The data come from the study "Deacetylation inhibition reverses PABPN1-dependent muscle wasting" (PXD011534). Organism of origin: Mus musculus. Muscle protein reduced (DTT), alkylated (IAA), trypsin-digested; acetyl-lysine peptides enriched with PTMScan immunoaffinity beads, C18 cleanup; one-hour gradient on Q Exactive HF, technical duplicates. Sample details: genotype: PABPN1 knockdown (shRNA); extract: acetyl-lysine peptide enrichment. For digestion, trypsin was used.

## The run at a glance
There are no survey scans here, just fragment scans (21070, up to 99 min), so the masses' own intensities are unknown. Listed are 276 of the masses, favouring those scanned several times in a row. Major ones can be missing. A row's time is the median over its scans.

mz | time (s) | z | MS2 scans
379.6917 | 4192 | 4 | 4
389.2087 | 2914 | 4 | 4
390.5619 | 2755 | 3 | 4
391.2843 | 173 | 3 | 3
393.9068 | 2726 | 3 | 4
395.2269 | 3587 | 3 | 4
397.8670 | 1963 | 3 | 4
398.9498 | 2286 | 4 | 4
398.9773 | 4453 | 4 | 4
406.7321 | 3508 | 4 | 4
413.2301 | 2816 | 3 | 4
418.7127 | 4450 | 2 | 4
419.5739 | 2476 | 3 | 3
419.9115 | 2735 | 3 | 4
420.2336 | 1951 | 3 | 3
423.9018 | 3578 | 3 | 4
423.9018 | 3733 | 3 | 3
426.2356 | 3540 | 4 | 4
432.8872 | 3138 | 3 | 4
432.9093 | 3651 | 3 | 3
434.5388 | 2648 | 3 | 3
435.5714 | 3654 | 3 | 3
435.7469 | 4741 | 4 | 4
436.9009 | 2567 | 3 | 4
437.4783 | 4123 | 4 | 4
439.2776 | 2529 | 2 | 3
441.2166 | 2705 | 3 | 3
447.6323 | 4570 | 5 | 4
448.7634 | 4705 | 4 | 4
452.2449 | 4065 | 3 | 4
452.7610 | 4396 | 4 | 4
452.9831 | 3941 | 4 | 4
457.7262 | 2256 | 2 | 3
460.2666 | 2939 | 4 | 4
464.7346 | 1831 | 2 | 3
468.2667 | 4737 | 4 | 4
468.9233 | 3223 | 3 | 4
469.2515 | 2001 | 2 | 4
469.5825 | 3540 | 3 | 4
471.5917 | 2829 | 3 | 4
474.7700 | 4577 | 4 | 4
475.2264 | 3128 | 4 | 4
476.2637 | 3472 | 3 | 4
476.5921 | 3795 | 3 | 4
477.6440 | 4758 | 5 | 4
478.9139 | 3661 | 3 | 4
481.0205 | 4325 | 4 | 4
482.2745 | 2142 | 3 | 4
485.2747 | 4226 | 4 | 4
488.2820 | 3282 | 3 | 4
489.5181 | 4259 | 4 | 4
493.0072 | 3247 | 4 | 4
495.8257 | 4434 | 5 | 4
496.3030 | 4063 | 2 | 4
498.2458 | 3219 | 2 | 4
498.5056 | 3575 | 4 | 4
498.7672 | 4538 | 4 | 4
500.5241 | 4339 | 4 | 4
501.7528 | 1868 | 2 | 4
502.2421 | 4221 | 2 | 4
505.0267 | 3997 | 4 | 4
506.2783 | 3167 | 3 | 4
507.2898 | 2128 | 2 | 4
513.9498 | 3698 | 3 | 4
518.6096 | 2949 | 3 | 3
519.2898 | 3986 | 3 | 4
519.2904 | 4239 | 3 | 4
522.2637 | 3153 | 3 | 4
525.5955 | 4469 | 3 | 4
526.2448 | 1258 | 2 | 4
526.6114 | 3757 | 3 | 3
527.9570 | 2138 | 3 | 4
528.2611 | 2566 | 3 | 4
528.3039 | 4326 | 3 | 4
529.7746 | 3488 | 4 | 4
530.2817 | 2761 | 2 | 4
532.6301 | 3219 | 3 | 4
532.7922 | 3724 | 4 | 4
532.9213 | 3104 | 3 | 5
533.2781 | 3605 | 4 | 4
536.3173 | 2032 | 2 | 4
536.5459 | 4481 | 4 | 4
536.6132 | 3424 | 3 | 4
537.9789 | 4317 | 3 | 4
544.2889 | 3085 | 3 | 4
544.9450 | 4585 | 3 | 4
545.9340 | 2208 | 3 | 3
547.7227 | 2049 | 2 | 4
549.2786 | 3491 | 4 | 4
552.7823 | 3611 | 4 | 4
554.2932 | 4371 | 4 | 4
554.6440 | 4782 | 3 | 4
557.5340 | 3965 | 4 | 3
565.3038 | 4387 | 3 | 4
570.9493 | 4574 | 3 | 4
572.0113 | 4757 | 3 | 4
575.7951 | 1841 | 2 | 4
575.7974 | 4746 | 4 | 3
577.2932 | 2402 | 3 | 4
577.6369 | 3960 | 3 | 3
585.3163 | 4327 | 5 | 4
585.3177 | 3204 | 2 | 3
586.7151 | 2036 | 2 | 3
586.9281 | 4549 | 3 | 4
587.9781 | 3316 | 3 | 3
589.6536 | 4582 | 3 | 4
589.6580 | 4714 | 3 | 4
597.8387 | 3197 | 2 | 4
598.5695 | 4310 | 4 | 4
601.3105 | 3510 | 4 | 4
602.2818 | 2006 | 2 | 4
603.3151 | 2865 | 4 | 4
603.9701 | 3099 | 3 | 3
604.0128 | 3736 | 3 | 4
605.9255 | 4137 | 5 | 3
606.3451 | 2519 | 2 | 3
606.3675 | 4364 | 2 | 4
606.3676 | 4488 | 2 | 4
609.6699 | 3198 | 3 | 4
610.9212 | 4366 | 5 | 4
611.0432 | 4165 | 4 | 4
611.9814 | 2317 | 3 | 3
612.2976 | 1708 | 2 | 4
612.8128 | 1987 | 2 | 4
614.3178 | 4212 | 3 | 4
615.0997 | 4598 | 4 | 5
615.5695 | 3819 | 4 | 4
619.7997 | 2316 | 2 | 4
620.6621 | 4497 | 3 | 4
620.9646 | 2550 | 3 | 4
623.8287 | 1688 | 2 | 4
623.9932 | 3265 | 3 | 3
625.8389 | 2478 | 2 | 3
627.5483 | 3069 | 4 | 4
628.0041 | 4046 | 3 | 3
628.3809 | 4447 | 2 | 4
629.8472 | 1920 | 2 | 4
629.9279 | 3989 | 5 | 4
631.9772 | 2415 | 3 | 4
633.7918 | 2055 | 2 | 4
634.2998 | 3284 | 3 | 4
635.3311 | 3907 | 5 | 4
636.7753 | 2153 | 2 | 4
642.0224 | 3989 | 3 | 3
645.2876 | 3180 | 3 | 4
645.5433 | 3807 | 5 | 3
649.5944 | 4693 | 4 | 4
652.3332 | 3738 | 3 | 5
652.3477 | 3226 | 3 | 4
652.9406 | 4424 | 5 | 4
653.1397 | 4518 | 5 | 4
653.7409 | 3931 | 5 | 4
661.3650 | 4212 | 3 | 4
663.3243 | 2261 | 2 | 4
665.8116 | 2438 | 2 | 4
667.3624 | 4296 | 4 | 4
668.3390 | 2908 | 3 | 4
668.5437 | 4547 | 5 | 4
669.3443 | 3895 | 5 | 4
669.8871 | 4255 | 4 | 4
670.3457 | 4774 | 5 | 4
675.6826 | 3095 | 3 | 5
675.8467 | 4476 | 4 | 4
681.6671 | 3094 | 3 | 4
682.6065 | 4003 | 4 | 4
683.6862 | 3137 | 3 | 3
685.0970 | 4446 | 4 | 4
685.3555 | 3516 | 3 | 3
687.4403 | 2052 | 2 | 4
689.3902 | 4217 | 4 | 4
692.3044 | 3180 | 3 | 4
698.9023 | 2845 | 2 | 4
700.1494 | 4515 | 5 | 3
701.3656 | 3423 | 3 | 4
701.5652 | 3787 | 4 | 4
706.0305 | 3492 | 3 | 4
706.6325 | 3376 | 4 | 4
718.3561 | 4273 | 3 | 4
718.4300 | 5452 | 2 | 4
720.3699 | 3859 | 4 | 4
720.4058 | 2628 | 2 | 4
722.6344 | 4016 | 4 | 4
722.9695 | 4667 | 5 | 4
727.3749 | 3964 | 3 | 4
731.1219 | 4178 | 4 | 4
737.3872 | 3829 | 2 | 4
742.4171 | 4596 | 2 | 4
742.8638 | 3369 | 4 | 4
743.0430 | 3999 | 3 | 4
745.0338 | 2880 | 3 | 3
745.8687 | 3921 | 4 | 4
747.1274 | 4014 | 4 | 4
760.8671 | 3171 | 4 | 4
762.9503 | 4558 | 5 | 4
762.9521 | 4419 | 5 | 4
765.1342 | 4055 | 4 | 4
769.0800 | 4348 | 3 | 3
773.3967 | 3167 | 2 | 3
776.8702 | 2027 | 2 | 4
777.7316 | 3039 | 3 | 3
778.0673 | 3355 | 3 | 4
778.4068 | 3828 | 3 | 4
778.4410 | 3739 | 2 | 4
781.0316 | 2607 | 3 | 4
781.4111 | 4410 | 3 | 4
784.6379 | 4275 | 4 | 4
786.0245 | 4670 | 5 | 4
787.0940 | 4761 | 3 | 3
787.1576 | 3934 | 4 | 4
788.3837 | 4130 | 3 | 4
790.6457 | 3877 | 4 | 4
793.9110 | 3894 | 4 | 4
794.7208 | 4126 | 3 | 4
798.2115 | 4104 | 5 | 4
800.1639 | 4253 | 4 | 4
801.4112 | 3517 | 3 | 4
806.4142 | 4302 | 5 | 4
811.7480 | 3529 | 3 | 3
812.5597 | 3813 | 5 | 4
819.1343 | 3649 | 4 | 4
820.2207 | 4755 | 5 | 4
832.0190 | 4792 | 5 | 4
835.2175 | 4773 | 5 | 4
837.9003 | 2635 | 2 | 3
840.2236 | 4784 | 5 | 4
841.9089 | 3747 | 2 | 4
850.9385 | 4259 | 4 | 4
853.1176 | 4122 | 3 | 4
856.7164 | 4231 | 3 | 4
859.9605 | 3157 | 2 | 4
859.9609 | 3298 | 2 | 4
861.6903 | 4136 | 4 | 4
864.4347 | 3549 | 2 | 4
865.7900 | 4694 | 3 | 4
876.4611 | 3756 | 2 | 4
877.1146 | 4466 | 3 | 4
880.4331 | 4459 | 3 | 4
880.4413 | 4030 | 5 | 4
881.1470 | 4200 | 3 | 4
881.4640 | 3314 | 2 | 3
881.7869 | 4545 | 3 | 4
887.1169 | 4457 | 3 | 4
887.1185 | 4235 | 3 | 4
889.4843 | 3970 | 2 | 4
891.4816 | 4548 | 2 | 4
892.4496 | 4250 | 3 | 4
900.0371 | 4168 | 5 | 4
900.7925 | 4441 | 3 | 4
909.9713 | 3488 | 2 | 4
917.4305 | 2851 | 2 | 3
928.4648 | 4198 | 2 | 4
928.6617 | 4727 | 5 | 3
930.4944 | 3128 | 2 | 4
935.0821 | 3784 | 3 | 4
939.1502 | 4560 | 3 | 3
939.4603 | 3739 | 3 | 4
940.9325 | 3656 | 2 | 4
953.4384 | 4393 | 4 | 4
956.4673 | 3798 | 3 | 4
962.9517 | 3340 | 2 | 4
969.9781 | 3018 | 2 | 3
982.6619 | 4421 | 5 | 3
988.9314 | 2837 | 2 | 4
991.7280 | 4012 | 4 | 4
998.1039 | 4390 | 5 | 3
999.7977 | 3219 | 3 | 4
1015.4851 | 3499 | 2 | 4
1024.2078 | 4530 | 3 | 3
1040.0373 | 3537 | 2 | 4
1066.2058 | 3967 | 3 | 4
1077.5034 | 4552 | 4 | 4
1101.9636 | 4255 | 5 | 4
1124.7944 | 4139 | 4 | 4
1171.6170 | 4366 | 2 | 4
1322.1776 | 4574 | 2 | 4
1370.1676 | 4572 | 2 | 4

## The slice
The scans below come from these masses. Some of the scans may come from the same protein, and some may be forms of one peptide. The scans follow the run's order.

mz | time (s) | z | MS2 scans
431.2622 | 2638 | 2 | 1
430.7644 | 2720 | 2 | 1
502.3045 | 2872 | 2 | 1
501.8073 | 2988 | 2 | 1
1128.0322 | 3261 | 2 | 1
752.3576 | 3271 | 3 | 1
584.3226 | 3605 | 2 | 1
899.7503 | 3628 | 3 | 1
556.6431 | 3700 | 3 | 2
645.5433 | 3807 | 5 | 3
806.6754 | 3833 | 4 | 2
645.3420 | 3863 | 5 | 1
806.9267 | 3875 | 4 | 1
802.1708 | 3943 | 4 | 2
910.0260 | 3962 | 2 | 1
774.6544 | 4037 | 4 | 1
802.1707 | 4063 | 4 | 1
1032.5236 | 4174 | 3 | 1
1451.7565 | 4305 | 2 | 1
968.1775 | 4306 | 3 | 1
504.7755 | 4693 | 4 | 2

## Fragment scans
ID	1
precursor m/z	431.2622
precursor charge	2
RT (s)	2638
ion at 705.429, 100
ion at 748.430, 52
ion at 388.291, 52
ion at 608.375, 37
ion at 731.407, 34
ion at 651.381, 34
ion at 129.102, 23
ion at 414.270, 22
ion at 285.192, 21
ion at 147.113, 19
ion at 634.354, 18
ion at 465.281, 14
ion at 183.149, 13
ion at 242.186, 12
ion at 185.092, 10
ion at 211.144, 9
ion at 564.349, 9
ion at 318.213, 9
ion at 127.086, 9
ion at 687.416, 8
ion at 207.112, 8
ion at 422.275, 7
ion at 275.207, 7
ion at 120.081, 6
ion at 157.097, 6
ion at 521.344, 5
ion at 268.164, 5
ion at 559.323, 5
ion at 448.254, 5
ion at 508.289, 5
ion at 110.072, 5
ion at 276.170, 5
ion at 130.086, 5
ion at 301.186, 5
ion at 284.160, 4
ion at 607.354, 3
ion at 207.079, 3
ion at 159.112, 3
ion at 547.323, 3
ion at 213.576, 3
Peaks accounted for: 147.113 y1 | 318.213 y2 | 465.281 y3 | 564.349 y4 | 651.381 y5 | 748.430 y6 | 211.144 b2 | 129.102 y1-H2O | 130.086 y1-NH3 | 301.186 y2-NH3 | 448.254 y3-NH3 | 547.323 y4-NH3 | 634.354 y5-NH3 | 731.407 y6-NH3 | 183.149 a2 | 284.160 int. PSV | 120.081 immonium F
Peptide call: LPSVFK(+43.01)K - 90%
Source protein: 3-ketoacyl-CoA thiolase, mitochondrial (Acaa2, Q8BWT1)

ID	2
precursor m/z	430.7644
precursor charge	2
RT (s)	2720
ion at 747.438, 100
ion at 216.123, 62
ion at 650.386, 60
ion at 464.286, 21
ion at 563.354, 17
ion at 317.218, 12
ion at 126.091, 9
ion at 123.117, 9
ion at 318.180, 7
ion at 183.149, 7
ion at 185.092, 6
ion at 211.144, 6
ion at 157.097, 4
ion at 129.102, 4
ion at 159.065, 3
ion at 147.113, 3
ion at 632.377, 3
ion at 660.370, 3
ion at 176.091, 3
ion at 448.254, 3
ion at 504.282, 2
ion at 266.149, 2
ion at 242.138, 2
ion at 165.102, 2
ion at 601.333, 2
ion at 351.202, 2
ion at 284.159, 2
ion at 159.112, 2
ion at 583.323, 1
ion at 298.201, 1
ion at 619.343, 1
Against scan 1, the neutral mass is about 1.00 Da lighter. The peaks in common include scan 1's b2 and y1. Shifted by that mass: scan 1's y2 to 317.218, y3 to 464.286, y4 to 563.354, y5 to 650.386, y6 to 747.438.
Peaks accounted for: 147.113 y1 | 317.218 y2 | 464.286 y3 | 563.354 y4 | 650.386 y5 | 747.438 y6 | 211.144 b2 | 129.102 y1-H2O | 632.377 y5-H2O | 183.149 a2 | 157.097 int. PS-CO | 185.092 int. PS | 266.149 int. PSV-H2O | 284.159 int. PSV | 318.180 int. FK(+42.01) | 504.282 int. SVFK(+42.01) | 601.333 int. PSVFK(+42.01) | 126.091 immonium K(ac)-NH3
Peptide call: LPSVFK(+42.01)K - 99%
Source protein: 3-ketoacyl-CoA thiolase, mitochondrial (Acaa2, Q8BWT1)

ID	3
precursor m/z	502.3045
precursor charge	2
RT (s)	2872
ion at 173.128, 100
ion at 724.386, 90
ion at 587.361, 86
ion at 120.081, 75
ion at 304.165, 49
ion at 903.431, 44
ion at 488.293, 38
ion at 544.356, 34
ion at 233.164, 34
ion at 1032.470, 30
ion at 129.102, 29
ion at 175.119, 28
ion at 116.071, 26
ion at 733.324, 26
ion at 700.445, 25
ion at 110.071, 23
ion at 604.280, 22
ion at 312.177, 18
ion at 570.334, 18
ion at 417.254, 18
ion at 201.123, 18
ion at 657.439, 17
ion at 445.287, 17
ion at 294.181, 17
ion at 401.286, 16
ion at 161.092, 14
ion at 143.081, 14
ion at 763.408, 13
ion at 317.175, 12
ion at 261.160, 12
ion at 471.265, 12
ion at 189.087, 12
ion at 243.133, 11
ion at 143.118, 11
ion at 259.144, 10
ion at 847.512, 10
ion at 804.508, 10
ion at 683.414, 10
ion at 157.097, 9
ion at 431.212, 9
Peaks accounted for: 175.119 y1 | 488.293 y4 | 294.181 y5 2+ | 700.445 y6 | 847.512 y7 | 157.097 b2 | 304.165 b3 | 587.361 b6 | 471.265 y4-NH3 | 570.334 y5-NH3 | 683.414 y6-NH3 | 129.102 a2 | 120.081 immonium F
Peptide call: GVFIVAAK(+43.01)R - 85%
Source protein: 3-ketoacyl-CoA thiolase, mitochondrial (Acaa2, Q8BWT1)

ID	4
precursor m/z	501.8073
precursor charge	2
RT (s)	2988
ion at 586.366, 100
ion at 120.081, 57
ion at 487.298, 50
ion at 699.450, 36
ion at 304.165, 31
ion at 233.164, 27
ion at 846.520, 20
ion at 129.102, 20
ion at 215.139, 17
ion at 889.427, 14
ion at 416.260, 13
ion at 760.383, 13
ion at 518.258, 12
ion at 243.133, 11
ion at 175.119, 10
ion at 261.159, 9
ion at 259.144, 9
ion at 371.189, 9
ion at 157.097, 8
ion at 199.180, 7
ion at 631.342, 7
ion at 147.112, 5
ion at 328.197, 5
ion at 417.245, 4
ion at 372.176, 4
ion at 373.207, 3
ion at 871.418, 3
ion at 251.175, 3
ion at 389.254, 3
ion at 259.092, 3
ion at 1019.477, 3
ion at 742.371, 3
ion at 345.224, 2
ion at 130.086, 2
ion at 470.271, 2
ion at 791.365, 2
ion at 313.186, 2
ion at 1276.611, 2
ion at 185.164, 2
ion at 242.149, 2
Against scan 3, the neutral mass is about 0.99 Da lighter. Recurring here: that scan's b2, b3 and y1. Shifted by that mass: scan 3's y4 to 487.298, y6 to 699.450, y7 to 846.520.
Peaks accounted for: 175.119 y1 | 345.224 y2 | 416.260 y3 | 487.298 y4 | 586.366 y5 | 699.450 y6 | 846.520 y7 | 157.097 b2 | 304.165 b3 | 417.245 b4 | 328.197 y2-NH3 | 470.271 y4-NH3 | 129.102 a2 | 389.254 a4 | 233.164 int. FI-CO | 242.149 int. AK(+42.01) | 261.159 int. FI | 313.186 int. AAK(+42.01) | 120.081 immonium F
Peptide call: GVFIVAAK(+42.01)R - 99%
Source protein: 3-ketoacyl-CoA thiolase, mitochondrial (Acaa2, Q8BWT1)

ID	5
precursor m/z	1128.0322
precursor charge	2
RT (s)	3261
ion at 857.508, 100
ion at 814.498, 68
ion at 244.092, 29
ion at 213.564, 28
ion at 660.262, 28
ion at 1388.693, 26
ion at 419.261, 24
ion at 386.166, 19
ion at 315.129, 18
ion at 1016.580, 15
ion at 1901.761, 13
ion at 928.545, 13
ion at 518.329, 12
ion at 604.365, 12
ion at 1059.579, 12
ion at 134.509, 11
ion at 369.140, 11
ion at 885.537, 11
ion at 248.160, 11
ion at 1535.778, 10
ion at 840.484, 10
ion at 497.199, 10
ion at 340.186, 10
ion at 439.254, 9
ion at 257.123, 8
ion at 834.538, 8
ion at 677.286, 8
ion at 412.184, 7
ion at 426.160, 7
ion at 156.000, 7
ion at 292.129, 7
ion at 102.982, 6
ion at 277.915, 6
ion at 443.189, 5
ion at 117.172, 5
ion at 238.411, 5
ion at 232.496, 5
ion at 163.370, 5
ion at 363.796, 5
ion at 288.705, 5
Peaks accounted for: 248.160 y2 | 419.261 y3 | 518.329 y4 | 857.508 y7 | 928.545 y8 | 1059.579 y9 | 257.123 b3 | 386.166 b4 | 677.286 b7 | 840.484 y7-NH3 | 369.140 b4-NH3 | 497.199 b6-NH3 | 660.262 b7-NH3 | 244.092 int. NE | 292.129 int. AGY | 315.129 int. ANE | 340.186 int. PIE | 439.254 int. PIEV
Peptide call: AANEAGYFNEEMAPIEVK(+43.01)TK - 40%
Source protein: 3-ketoacyl-CoA thiolase, mitochondrial (Acaa2, Q8BWT1), if the peptide is right

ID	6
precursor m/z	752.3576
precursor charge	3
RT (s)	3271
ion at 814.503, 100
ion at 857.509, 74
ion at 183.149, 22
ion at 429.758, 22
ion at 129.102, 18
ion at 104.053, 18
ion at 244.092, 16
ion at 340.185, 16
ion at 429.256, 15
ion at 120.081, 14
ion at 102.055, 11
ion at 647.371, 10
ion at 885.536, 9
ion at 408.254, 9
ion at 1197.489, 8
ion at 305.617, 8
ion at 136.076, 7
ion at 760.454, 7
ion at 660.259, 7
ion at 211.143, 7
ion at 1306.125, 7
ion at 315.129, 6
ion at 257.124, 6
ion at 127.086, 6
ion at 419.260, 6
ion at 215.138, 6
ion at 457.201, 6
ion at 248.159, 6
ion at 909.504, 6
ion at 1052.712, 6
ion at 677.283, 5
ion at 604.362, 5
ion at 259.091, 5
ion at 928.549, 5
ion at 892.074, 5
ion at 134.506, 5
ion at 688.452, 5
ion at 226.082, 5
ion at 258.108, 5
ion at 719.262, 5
Peaks accounted for: 248.159 y2 | 419.260 y3 | 647.371 y5 | 760.454 y6 | 857.509 y7 | 429.256 y7 2+ | 928.549 y8 | 257.124 b3 | 457.201 b5 | 677.283 b7 | 129.102 y1-H2O | 660.259 b7-NH3 | 258.108 int. EAG | 315.129 int. ANE | 340.185 int. PIE | 102.055 immonium E | 104.053 immonium M | 120.081 immonium F | 136.076 immonium Y
Peptide call: AANEAGYFNEEMAPIEVK(+43.01)TK - 40%
Source protein: 3-ketoacyl-CoA thiolase, mitochondrial (Acaa2, Q8BWT1), if the peptide is right

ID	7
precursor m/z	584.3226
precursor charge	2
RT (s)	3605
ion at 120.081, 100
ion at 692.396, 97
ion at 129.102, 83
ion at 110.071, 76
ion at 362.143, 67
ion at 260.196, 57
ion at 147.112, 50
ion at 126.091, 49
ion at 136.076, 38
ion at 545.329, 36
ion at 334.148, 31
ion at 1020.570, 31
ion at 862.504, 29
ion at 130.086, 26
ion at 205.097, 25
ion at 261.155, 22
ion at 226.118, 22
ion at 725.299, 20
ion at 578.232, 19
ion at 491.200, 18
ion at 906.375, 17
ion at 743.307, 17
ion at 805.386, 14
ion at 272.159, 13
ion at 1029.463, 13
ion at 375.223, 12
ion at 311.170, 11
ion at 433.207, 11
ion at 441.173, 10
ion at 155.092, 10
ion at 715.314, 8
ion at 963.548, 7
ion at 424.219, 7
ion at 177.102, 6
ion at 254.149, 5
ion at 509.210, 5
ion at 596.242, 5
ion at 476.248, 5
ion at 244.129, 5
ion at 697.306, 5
Peaks accounted for: 147.112 y1 | 260.196 y2 | 375.223 y3 | 545.329 y5 | 692.396 y6 | 862.504 y7 | 963.548 y8 | 1020.570 y9 | 205.097 b2 | 476.248 b4 | 129.102 y1-H2O | 130.086 y1-NH3 | 177.102 a2 | 254.149 int. TK(+42.01)-H2O | 272.159 int. TK(+42.01) | 433.207 int. FGLD | 120.081 immonium F | 126.091 immonium K(ac)-NH3
Peptide call: FGTK(+42.01)FGLDLK - 99%
Source protein: 3-ketoacyl-CoA thiolase, mitochondrial (Acaa2, Q8BWT1)

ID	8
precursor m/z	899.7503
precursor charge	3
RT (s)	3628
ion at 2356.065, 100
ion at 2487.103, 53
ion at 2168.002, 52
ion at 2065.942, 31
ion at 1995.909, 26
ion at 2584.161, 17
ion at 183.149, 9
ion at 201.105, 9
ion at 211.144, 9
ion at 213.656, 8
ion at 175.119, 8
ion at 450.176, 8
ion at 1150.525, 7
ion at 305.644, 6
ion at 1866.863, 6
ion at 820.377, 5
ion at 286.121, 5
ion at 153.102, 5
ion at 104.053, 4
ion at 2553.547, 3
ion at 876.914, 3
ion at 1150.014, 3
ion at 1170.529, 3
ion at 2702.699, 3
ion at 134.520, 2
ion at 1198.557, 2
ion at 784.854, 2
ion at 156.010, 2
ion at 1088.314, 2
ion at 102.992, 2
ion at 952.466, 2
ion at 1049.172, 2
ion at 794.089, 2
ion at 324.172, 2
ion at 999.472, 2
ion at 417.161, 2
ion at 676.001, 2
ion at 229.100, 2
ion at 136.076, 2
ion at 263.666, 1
Peaks accounted for: 175.119 y1 | 450.176 y3 | 784.854 y12 2+ | 820.377 y13 2+ | 876.914 y14 2+ | 1866.863 y15 | 1995.909 y16 | 2168.002 y18 | 1150.014 y19 2+ | 2356.065 y20 | 2487.103 y21 | 2584.161 y22 | 211.144 b2 | 417.161 y6-NH3 2+ | 324.172 b3-H2O | 183.149 a2 | 201.105 int. PM-CO | 229.100 int. PM | 286.121 int. PMG | 104.053 immonium M | 136.076 immonium Y | 1150.525 y19 2+ M+1
Peptide call: LPMGMTAENLAAK(+42.01)YNISREDC(+57.02)DR - 99%
Source protein: 3-ketoacyl-CoA thiolase, mitochondrial (Acaa2, Q8BWT1)

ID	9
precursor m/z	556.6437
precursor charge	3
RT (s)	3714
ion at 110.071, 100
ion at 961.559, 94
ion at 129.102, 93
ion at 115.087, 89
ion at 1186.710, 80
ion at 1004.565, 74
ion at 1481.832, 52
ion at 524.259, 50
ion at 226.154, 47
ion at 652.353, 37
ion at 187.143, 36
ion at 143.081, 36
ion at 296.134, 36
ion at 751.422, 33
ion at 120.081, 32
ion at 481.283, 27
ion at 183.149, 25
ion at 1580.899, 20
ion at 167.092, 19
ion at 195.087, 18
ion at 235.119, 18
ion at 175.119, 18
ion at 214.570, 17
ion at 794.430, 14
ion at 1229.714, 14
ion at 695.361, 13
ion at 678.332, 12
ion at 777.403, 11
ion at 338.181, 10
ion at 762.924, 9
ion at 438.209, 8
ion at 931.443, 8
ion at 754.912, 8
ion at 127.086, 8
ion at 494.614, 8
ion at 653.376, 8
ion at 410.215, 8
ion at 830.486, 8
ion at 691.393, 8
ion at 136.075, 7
Peaks accounted for: no ion series assigned
Peptide call: unassigned

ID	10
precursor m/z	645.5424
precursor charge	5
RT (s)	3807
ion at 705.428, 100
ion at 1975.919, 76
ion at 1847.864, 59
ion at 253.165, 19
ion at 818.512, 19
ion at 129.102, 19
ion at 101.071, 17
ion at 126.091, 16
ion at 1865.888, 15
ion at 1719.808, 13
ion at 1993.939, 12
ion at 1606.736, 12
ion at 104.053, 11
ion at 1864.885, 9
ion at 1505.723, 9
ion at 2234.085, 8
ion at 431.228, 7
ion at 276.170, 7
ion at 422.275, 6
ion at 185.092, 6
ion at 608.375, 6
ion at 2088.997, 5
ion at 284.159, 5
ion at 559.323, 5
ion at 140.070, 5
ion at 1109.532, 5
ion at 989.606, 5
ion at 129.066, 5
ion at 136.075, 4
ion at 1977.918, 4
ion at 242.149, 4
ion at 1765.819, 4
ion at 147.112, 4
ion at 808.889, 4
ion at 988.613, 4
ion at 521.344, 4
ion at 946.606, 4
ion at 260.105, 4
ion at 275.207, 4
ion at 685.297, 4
Peaks accounted for: 147.112 y1 | 275.207 y2 | 422.275 y3 | 521.344 y4 | 608.375 y5 | 705.428 y6 | 818.512 y7 | 988.613 y8 | 1865.888 b16 | 1993.939 b17 | 129.102 y1-H2O | 685.297 b6-H2O | 1606.736 b14-NH3 | 1719.808 b15-NH3 | 1847.864 b16-H2O | 1975.919 b17-H2O | 2088.997 b18-H2O | 1109.532 b19-NH3 2+ | 101.071 a1 | 185.092 int. PS | 242.149 int. QL | 260.105 int. MQ | 276.170 int. FK | 284.159 int. PSV | 431.228 int. PSVF | 559.323 int. PSVFK | 104.053 immonium M | 126.091 immonium K(ac)-NH3
Peptide call: QTMQVDEHARPQTTLEQLQK(+42.01)LPSVFKK at M+1 - 85%
Source protein: 3-ketoacyl-CoA thiolase, mitochondrial (Acaa2, Q8BWT1)

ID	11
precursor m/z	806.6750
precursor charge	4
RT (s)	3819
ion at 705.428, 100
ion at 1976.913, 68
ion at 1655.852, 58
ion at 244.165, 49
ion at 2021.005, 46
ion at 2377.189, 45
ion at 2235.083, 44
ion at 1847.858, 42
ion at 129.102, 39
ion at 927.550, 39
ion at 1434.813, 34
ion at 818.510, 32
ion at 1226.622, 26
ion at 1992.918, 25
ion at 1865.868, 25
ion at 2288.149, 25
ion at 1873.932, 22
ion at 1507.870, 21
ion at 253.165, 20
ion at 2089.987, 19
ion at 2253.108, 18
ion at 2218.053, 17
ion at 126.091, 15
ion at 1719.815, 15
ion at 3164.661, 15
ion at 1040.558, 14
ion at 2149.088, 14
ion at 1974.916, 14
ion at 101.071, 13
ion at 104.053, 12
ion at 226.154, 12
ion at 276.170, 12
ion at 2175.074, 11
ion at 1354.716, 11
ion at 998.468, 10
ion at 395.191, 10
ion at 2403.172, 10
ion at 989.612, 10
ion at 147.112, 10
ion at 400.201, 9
Peaks accounted for: 147.112 y1 | 705.428 y6 | 818.510 y7 | 1865.868 b16 | 2235.083 b19 | 129.102 y1-H2O | 1719.815 b15-NH3 | 1847.858 b16-H2O | 1976.913 b17-NH3 | 2089.987 b18-NH3 | 2218.053 b19-NH3 | 101.071 a1 | 104.053 immonium M | 126.091 immonium K(ac)-NH3
Peptide call: QTMQVDEHARPQTTLEQLQK(+42.01)LPSVFKK at M+1 - 55%
Source protein: 3-ketoacyl-CoA thiolase, mitochondrial (Acaa2, Q8BWT1), if the peptide is right

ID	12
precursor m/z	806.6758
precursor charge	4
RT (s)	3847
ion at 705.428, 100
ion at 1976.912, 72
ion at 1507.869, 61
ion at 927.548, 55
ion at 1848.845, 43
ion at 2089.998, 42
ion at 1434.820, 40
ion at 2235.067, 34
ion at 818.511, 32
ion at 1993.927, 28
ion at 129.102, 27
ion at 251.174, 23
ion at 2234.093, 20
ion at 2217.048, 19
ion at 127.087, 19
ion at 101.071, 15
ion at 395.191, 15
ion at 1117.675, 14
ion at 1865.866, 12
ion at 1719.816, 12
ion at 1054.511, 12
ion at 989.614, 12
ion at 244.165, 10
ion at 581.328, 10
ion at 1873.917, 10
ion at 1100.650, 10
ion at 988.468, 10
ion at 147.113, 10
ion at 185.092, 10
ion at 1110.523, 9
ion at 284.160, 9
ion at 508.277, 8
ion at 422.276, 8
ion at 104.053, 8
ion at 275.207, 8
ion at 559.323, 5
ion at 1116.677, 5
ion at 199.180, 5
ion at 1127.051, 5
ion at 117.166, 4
Peaks accounted for: 147.113 y1 | 275.207 y2 | 422.276 y3 | 705.428 y6 | 818.511 y7 | 989.614 y8 | 1117.675 y9 | 1865.866 b16 | 1993.927 b17 | 2235.067 b19 | 129.102 y1-H2O | 1100.650 y9-NH3 | 1719.816 b15-NH3 | 1848.845 b16-NH3 | 1976.912 b17-NH3 | 988.468 b17-H2O 2+ | 2089.998 b18-NH3 | 2217.048 b19-H2O | 101.071 a1 | 185.092 int. PS | 284.160 int. PSV | 559.323 int. PSVFK | 104.053 immonium M
Peptide call: QTMQVDEHARPQTTLEQLQK(+43.01)LPSVFKK - 40%
Source protein: 3-ketoacyl-CoA thiolase, mitochondrial (Acaa2, Q8BWT1), if the peptide is right

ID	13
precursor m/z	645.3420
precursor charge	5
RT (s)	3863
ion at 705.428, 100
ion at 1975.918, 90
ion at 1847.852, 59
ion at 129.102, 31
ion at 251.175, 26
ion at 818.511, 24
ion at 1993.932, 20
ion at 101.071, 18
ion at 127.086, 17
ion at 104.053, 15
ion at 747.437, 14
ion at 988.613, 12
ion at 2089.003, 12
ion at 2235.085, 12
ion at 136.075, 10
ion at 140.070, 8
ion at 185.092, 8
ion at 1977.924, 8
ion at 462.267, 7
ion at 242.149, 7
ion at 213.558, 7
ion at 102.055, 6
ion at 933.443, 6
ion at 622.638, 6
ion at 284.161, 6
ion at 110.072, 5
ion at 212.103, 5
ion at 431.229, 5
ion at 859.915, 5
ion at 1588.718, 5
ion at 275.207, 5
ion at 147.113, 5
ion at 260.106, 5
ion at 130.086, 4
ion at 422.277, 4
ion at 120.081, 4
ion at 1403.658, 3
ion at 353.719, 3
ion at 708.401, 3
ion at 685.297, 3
Peaks accounted for: 147.113 y1 | 275.207 y2 | 422.277 y3 | 705.428 y6 | 818.511 y7 | 988.613 y8 | 933.443 b16 2+ | 622.638 b16 3+ | 1993.932 b17 | 2235.085 b19 | 129.102 y1-H2O | 130.086 y1-NH3 | 212.103 b2-H2O | 685.297 b6-H2O | 1403.658 b12-H2O | 859.915 b15-H2O 2+ | 1847.852 b16-H2O | 1975.918 b17-H2O | 2089.003 b18-H2O | 101.071 a1 | 185.092 int. PS | 242.149 int. QL | 260.106 int. MQ | 284.161 int. PSV | 431.229 int. PSVF | 102.055 immonium E | 104.053 immonium M | 110.072 immonium H | 120.081 immonium F
Peptide call: QTMQVDEHARPQTTLEQLQK(+42.01)LPSVFKK - 90%
Source protein: 3-ketoacyl-CoA thiolase, mitochondrial (Acaa2, Q8BWT1)

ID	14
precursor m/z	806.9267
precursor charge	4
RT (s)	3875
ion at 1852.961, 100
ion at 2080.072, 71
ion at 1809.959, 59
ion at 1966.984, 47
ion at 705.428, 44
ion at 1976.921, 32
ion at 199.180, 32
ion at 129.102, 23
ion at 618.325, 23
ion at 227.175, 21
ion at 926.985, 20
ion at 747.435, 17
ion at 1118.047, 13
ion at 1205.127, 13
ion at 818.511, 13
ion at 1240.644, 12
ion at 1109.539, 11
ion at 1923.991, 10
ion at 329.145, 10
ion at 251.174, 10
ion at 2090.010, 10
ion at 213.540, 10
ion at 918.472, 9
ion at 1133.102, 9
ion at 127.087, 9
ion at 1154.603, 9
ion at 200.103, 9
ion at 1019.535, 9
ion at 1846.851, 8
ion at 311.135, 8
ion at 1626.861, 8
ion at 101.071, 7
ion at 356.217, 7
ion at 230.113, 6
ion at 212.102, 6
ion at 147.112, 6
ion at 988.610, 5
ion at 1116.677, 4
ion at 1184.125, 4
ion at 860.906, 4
Peaks accounted for: 147.112 y1 | 705.428 y6 | 818.511 y7 | 988.610 y8 | 1116.677 y9 | 230.113 b2 | 1118.047 b19 2+ | 129.102 y1-H2O | 212.102 b2-H2O | 1976.921 b17-NH3 | 2090.010 b18-NH3 | 1109.539 b19-NH3 2+ | 101.071 a1
Peptide call: QTMQVDEHARPQTTLEQLQK(+42.01)LPSVFKK at M+2 - 60%
Source protein: 3-ketoacyl-CoA thiolase, mitochondrial (Acaa2, Q8BWT1), if the peptide is right

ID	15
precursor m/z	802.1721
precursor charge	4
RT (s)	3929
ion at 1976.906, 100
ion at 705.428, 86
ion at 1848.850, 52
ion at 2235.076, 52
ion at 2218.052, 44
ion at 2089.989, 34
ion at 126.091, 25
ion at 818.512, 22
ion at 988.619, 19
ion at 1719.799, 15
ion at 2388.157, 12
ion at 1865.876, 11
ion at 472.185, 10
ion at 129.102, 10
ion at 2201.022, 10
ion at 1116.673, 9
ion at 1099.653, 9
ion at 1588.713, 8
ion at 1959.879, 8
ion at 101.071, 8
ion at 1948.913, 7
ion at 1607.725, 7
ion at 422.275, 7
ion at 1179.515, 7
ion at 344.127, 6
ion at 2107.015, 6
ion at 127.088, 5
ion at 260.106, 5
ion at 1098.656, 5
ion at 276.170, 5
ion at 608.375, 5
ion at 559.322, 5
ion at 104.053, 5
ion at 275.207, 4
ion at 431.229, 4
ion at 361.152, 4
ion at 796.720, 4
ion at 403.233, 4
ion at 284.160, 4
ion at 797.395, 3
Compared with scan 13, this peptide measures about 17.01 Da lighter. The peaks in common include that scan's y2, y3, y6, y7 and y8. Shifted by that mass: scan 13's b17 to 1976.906, b19 to 2218.052.
Peaks accounted for: 275.207 y2 | 422.275 y3 | 608.375 y5 | 705.428 y6 | 818.512 y7 | 988.619 y8 | 1116.673 y9 | 344.127 b3 | 472.185 b4 | 1179.515 b10 | 1719.799 b15 | 1848.850 b16 | 1976.906 b17 | 2089.989 b18 | 2218.052 b19 | 2388.157 b20 | 796.720 b20 3+ | 129.102 y1-H2O | 1098.656 y9-H2O | 1099.653 y9-NH3 | 1588.713 b14-H2O | 1959.879 b17-NH3 | 2201.022 b19-NH3 | 1948.913 a17 | 260.106 int. MQ | 276.170 int. FK | 284.160 int. PSV | 361.152 int. TMQ | 431.229 int. PSVF | 559.322 int. PSVFK | 101.071 immonium Q | 104.053 immonium M | 126.091 immonium K(ac)-NH3
Peptide call: (-17.03)-QTMQVDEHARPQTTLEQLQK(+42.01)LPSVFKK - 99%
Source protein: 3-ketoacyl-CoA thiolase, mitochondrial (Acaa2, Q8BWT1)

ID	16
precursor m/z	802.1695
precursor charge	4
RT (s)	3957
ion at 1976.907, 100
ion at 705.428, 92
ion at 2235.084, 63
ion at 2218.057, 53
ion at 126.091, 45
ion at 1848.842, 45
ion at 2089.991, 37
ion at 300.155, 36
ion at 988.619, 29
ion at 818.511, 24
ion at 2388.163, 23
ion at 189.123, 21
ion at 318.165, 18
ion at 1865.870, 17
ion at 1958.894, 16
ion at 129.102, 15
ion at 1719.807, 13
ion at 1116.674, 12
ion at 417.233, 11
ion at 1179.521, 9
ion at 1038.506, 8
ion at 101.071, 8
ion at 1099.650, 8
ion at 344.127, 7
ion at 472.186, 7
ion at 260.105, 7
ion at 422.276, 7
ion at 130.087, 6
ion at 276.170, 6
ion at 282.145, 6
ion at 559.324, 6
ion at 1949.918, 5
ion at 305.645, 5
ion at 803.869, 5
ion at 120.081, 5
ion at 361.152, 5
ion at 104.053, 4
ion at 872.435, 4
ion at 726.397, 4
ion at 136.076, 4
The same precursor as scan 15 and at about the same time. Recurring here: scan 15's b18, b19, b20, y3, y6, y7, y8 and y9.
Peaks accounted for: 422.276 y3 | 705.428 y6 | 818.511 y7 | 988.619 y8 | 1116.674 y9 | 344.127 b3 | 472.186 b4 | 1179.521 b10 | 803.869 b14 2+ | 1719.807 b15 | 1848.842 b16 | 1976.907 b17 | 2089.991 b18 | 2218.057 b19 | 2388.163 b20 | 129.102 y1-H2O | 130.087 y1-NH3 | 1099.650 y9-NH3 | 1958.894 b17-H2O | 260.105 int. MQ | 276.170 int. FK | 361.152 int. TMQ | 559.324 int. PSVFK | 101.071 immonium Q | 104.053 immonium M | 120.081 immonium F | 126.091 immonium K(ac)-NH3
Peptide call: (-17.03)-QTMQVDEHARPQTTLEQLQK(+42.01)LPSVFKK - 90%
Source protein: 3-ketoacyl-CoA thiolase, mitochondrial (Acaa2, Q8BWT1)

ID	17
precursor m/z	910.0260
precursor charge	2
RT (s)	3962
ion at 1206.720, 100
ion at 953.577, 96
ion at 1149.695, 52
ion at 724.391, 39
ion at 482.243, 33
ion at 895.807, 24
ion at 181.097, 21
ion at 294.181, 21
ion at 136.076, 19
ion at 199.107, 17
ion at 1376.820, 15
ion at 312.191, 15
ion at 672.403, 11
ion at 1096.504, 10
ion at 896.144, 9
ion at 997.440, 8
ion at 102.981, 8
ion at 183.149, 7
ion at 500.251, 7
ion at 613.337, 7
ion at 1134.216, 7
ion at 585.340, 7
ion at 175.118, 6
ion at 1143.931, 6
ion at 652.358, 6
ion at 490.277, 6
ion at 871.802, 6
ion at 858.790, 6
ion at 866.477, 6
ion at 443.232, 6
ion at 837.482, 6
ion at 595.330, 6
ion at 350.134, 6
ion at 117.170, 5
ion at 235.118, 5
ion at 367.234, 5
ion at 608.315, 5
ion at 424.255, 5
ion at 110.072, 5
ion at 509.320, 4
Peaks accounted for: 672.403 y6 | 953.577 y9 | 1149.695 y11 | 1206.720 y12 | 1376.820 y14 | 199.107 b2 | 312.191 b3 | 443.232 b4 | 500.251 b5 | 613.337 b6 | 866.477 b9 | 181.097 b2-H2O | 294.181 b3-H2O | 482.243 b5-H2O | 595.330 b6-H2O | 585.340 a6 | 367.234 int. IGPV
Peptide call: PTIMGIGPVPAINGALK(+42.01)K - 90%
Source protein: 3-ketoacyl-CoA thiolase, mitochondrial (Acaa2, Q8BWT1)

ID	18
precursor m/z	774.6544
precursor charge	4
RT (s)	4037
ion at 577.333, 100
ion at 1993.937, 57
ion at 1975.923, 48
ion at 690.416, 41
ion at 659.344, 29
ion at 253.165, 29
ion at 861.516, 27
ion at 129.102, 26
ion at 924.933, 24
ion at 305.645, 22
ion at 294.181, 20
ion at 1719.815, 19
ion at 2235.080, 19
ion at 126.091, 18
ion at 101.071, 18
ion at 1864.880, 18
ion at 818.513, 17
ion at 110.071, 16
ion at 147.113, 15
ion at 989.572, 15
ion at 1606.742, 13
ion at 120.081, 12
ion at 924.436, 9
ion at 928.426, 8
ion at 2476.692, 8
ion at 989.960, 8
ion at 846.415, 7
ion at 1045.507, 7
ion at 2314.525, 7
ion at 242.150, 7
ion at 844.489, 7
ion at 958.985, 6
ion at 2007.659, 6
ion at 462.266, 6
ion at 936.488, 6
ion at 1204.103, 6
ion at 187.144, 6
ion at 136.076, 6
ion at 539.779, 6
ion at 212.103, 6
Peaks accounted for: 147.113 y1 | 294.181 y2 | 577.333 y5 | 690.416 y6 | 1993.937 b17 | 2235.080 b19 | 129.102 y1-H2O | 462.266 y4-H2O | 212.103 b2-H2O | 1719.815 b15-NH3 | 924.436 b16-H2O 2+ | 924.933 b16-NH3 2+ | 1975.923 b17-H2O | 1045.507 b18-NH3 2+ | 101.071 a1 | 242.150 int. QL | 110.071 immonium H | 120.081 immonium F | 126.091 immonium K(ac)-NH3
Peptide call: QTMQVDEHARPQTTLEQLQK(+42.01)LPSVFK at M+1 - 55%
Source protein: 3-ketoacyl-CoA thiolase, mitochondrial (Acaa2, Q8BWT1), if the peptide is right

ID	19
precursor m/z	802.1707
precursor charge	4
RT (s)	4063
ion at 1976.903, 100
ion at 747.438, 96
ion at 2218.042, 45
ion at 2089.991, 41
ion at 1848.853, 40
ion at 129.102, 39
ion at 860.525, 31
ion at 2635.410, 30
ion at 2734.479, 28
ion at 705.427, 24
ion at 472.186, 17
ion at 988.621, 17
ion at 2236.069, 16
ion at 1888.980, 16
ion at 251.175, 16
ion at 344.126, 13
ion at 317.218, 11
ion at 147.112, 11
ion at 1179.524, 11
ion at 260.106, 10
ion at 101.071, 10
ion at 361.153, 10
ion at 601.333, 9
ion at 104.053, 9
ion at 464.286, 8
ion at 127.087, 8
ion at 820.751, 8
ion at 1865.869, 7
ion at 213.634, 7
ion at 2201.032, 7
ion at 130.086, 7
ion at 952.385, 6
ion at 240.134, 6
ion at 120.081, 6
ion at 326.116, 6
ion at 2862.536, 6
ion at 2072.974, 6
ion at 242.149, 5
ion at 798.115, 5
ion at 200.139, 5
Same precursor as scan 16, but 2 min later. A modification may sit on another residue here, which would move the fragments between the two sites. The peaks in common include that scan's b3, b4, b10, b16, b17, b18, b19 and y8.
Peaks accounted for: 147.112 y1 | 317.218 y2 | 464.286 y3 | 747.438 y6 | 860.525 y7 | 988.621 y8 | 2635.410 y22 | 2734.479 y23 | 2862.536 y24 | 344.126 b3 | 472.186 b4 | 952.385 b8 | 1179.524 b10 | 1848.853 b16 | 1976.903 b17 | 2089.991 b18 | 2218.042 b19 | 129.102 y1-H2O | 130.086 y1-NH3 | 326.116 b3-H2O | 2072.974 b18-NH3 | 2201.032 b19-NH3 | 242.149 int. QL | 260.106 int. MQ | 361.153 int. TMQ | 601.333 int. PSVFK(+42.01) | 101.071 immonium Q | 104.053 immonium M | 120.081 immonium F
Peptide call: (-17.03)-QTMQVDEHARPQTTLEQLQKLPSVFK(+42.01)K - 99%
Source protein: 3-ketoacyl-CoA thiolase, mitochondrial (Acaa2, Q8BWT1)

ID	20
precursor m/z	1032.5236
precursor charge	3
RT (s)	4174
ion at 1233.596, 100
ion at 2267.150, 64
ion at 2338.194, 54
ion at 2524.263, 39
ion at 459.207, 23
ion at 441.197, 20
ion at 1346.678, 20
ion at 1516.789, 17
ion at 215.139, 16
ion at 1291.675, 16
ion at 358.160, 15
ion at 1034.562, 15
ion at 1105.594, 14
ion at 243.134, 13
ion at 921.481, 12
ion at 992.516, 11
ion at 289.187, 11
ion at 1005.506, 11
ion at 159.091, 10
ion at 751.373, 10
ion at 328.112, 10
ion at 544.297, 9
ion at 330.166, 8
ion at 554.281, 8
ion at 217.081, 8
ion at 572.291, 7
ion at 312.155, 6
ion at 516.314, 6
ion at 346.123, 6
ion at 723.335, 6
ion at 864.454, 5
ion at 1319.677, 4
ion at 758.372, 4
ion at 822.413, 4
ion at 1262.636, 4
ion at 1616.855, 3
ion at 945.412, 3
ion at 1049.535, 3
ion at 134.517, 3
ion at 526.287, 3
Peaks accounted for: 289.187 y3 | 516.314 y5 | 1005.506 y10 | 1233.596 y12 | 1346.678 y13 | 1516.789 y14 | 2267.150 y21 | 2338.194 y22 | 2524.263 y23 | 1262.636 y23 2+ | 243.134 b2 | 358.160 b3 | 459.207 b4 | 572.291 b5 | 758.372 b6 | 441.197 b4-H2O | 554.281 b5-H2O | 215.139 a2 | 330.166 a3 | 544.297 a5 | 217.081 int. DT | 328.112 int. EDT-H2O | 346.123 int. EDT | 159.091 immonium W
Peptide call: LEDTLWAGLTDQHVK(+42.01)LPMGMTAENLAAK - 90%
Source protein: 3-ketoacyl-CoA thiolase, mitochondrial (Acaa2, Q8BWT1)

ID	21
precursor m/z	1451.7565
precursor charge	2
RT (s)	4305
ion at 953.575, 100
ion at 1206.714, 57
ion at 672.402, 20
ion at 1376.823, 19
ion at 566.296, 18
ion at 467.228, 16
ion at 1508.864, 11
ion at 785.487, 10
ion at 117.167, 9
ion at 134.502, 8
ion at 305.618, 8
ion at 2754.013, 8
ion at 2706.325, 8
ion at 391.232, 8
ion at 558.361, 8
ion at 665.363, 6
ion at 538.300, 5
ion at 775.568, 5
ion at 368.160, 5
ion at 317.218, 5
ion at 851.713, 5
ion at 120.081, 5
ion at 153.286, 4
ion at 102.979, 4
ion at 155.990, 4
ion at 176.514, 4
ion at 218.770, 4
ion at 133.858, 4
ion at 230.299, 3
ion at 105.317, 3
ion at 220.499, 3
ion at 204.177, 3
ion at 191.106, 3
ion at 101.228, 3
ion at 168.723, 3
Compared with scan 17, the neutral mass is about 1083.46 Da heavier. The peaks in common include that scan's y6, y9, y12 and y14.
Peaks accounted for: 317.218 y2 | 558.361 y5 | 672.402 y6 | 785.487 y7 | 953.575 y9 | 1206.714 y12 | 1376.823 y14 | 566.296 b5 | 665.363 b6 | 538.300 a5 | 368.160 int. GYF | 467.228 int. VGYF | 120.081 immonium F
Peptide call: VVGYFVSGC(+57.02)DPTIMGIGPVPAINGALK(+42.01)K - 80%; VVGYFVSGC(+57.02)DPTIMGIGPVPAINGALKK(+42.01) - 10%
The doubt is over which residue is modified.
Source protein: 3-ketoacyl-CoA thiolase, mitochondrial (Acaa2, Q8BWT1)

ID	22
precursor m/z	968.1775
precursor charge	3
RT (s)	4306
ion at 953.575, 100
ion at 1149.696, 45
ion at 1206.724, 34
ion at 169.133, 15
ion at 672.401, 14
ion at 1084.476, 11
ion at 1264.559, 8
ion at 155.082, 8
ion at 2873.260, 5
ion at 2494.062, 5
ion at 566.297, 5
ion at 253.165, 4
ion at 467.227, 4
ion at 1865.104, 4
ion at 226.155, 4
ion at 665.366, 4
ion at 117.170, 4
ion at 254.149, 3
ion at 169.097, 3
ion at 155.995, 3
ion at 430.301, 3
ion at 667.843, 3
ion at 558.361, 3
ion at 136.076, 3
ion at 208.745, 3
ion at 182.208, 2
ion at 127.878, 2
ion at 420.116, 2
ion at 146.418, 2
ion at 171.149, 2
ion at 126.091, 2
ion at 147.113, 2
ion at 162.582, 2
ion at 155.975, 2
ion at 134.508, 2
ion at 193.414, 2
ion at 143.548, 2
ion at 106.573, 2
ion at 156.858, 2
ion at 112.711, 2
Compared with scan 17, the neutral mass is about 1083.47 Da heavier. The peaks in common include that scan's y6, y9, y11 and y12.
Peaks accounted for: 147.113 y1 | 430.301 y3 | 558.361 y5 | 672.401 y6 | 953.575 y9 | 1149.696 y11 | 1206.724 y12 | 566.297 b5 | 665.366 b6 | 1084.476 b10 | 1264.559 b12-H2O | 171.149 a2 | 155.082 int. GP | 169.097 int. PA | 254.149 int. GPV | 420.116 int. SGC(+57.02)D | 467.227 int. VGYF | 126.091 immonium K(ac)-NH3 | 136.076 immonium Y
Peptide call: VVGYFVSGC(+57.02)DPTIMGIGPVPAINGALK(+42.01)K - 90%
Source protein: 3-ketoacyl-CoA thiolase, mitochondrial (Acaa2, Q8BWT1)

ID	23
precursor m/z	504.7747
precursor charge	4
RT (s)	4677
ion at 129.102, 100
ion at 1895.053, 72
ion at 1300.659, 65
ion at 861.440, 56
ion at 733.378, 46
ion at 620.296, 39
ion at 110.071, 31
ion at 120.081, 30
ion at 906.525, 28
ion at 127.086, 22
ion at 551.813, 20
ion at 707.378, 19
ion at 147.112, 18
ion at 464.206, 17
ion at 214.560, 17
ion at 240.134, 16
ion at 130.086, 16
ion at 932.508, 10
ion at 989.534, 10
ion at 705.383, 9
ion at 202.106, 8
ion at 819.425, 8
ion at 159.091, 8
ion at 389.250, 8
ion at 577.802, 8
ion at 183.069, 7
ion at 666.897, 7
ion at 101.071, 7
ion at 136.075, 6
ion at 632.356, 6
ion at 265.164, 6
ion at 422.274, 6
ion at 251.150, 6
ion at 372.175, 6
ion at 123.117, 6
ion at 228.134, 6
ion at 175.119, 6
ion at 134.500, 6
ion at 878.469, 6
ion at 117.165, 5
Peaks accounted for: no ion series assigned
Peptide call: unknown

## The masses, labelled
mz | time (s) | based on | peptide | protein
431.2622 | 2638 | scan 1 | LPSVFK(+43.01)K | Acaa2
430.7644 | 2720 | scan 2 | LPSVFK(+42.01)K | Acaa2
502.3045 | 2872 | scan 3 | GVFIVAAK(+43.01)R | Acaa2
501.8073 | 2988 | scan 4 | GVFIVAAK(+42.01)R | Acaa2
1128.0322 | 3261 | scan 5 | AANEAGYFNEEMAPIEVK(+43.01)TK (only a guess) | Acaa2, if the peptide is right
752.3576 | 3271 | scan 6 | AANEAGYFNEEMAPIEVK(+43.01)TK (only a guess) | Acaa2, if the peptide is right
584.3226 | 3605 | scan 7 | FGTK(+42.01)FGLDLK | Acaa2
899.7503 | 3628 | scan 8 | LPMGMTAENLAAK(+42.01)YNISREDC(+57.02)DR | Acaa2
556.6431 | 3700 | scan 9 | unassigned | -
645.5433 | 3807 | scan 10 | QTMQVDEHARPQTTLEQLQK(+42.01)LPSVFKK at M+1 | Acaa2
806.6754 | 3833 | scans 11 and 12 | QTMQVDEHARPQTTLEQLQK(+42.01)LPSVFKK at M+1 (uncertain) | Acaa2, if the peptide is right
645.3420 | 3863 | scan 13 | QTMQVDEHARPQTTLEQLQK(+42.01)LPSVFKK | Acaa2
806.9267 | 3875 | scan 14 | QTMQVDEHARPQTTLEQLQK(+42.01)LPSVFKK at M+2 (uncertain) | Acaa2, if the peptide is right
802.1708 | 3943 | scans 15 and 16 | (-17.03)-QTMQVDEHARPQTTLEQLQK(+42.01)LPSVFKK | Acaa2
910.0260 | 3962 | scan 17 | PTIMGIGPVPAINGALK(+42.01)K | Acaa2
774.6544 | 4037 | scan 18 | QTMQVDEHARPQTTLEQLQK(+42.01)LPSVFK at M+1 (uncertain) | Acaa2, if the peptide is right
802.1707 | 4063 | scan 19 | (-17.03)-QTMQVDEHARPQTTLEQLQKLPSVFK(+42.01)K | Acaa2
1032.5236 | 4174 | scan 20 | LEDTLWAGLTDQHVK(+42.01)LPMGMTAENLAAK | Acaa2
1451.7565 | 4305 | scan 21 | VVGYFVSGC(+57.02)DPTIMGIGPVPAINGALK(+42.01)K (site uncertain) | Acaa2
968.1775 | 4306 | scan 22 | VVGYFVSGC(+57.02)DPTIMGIGPVPAINGALK(+42.01)K | Acaa2
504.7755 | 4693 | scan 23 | unassigned | -

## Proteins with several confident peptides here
- Scans 1, 2, 3, 4, 7, 8, 10, 13, 15, 16, 17, 19, 20, 21 and 22: 8 peptides of 3-ketoacyl-CoA thiolase, mitochondrial (Acaa2, Q8BWT1). These scans cover residues 6-14, 134-181, 215-241 and 279-306 of its 397 residues. Scans 5, 6, 11, 12, 14 and 18 may belong here too.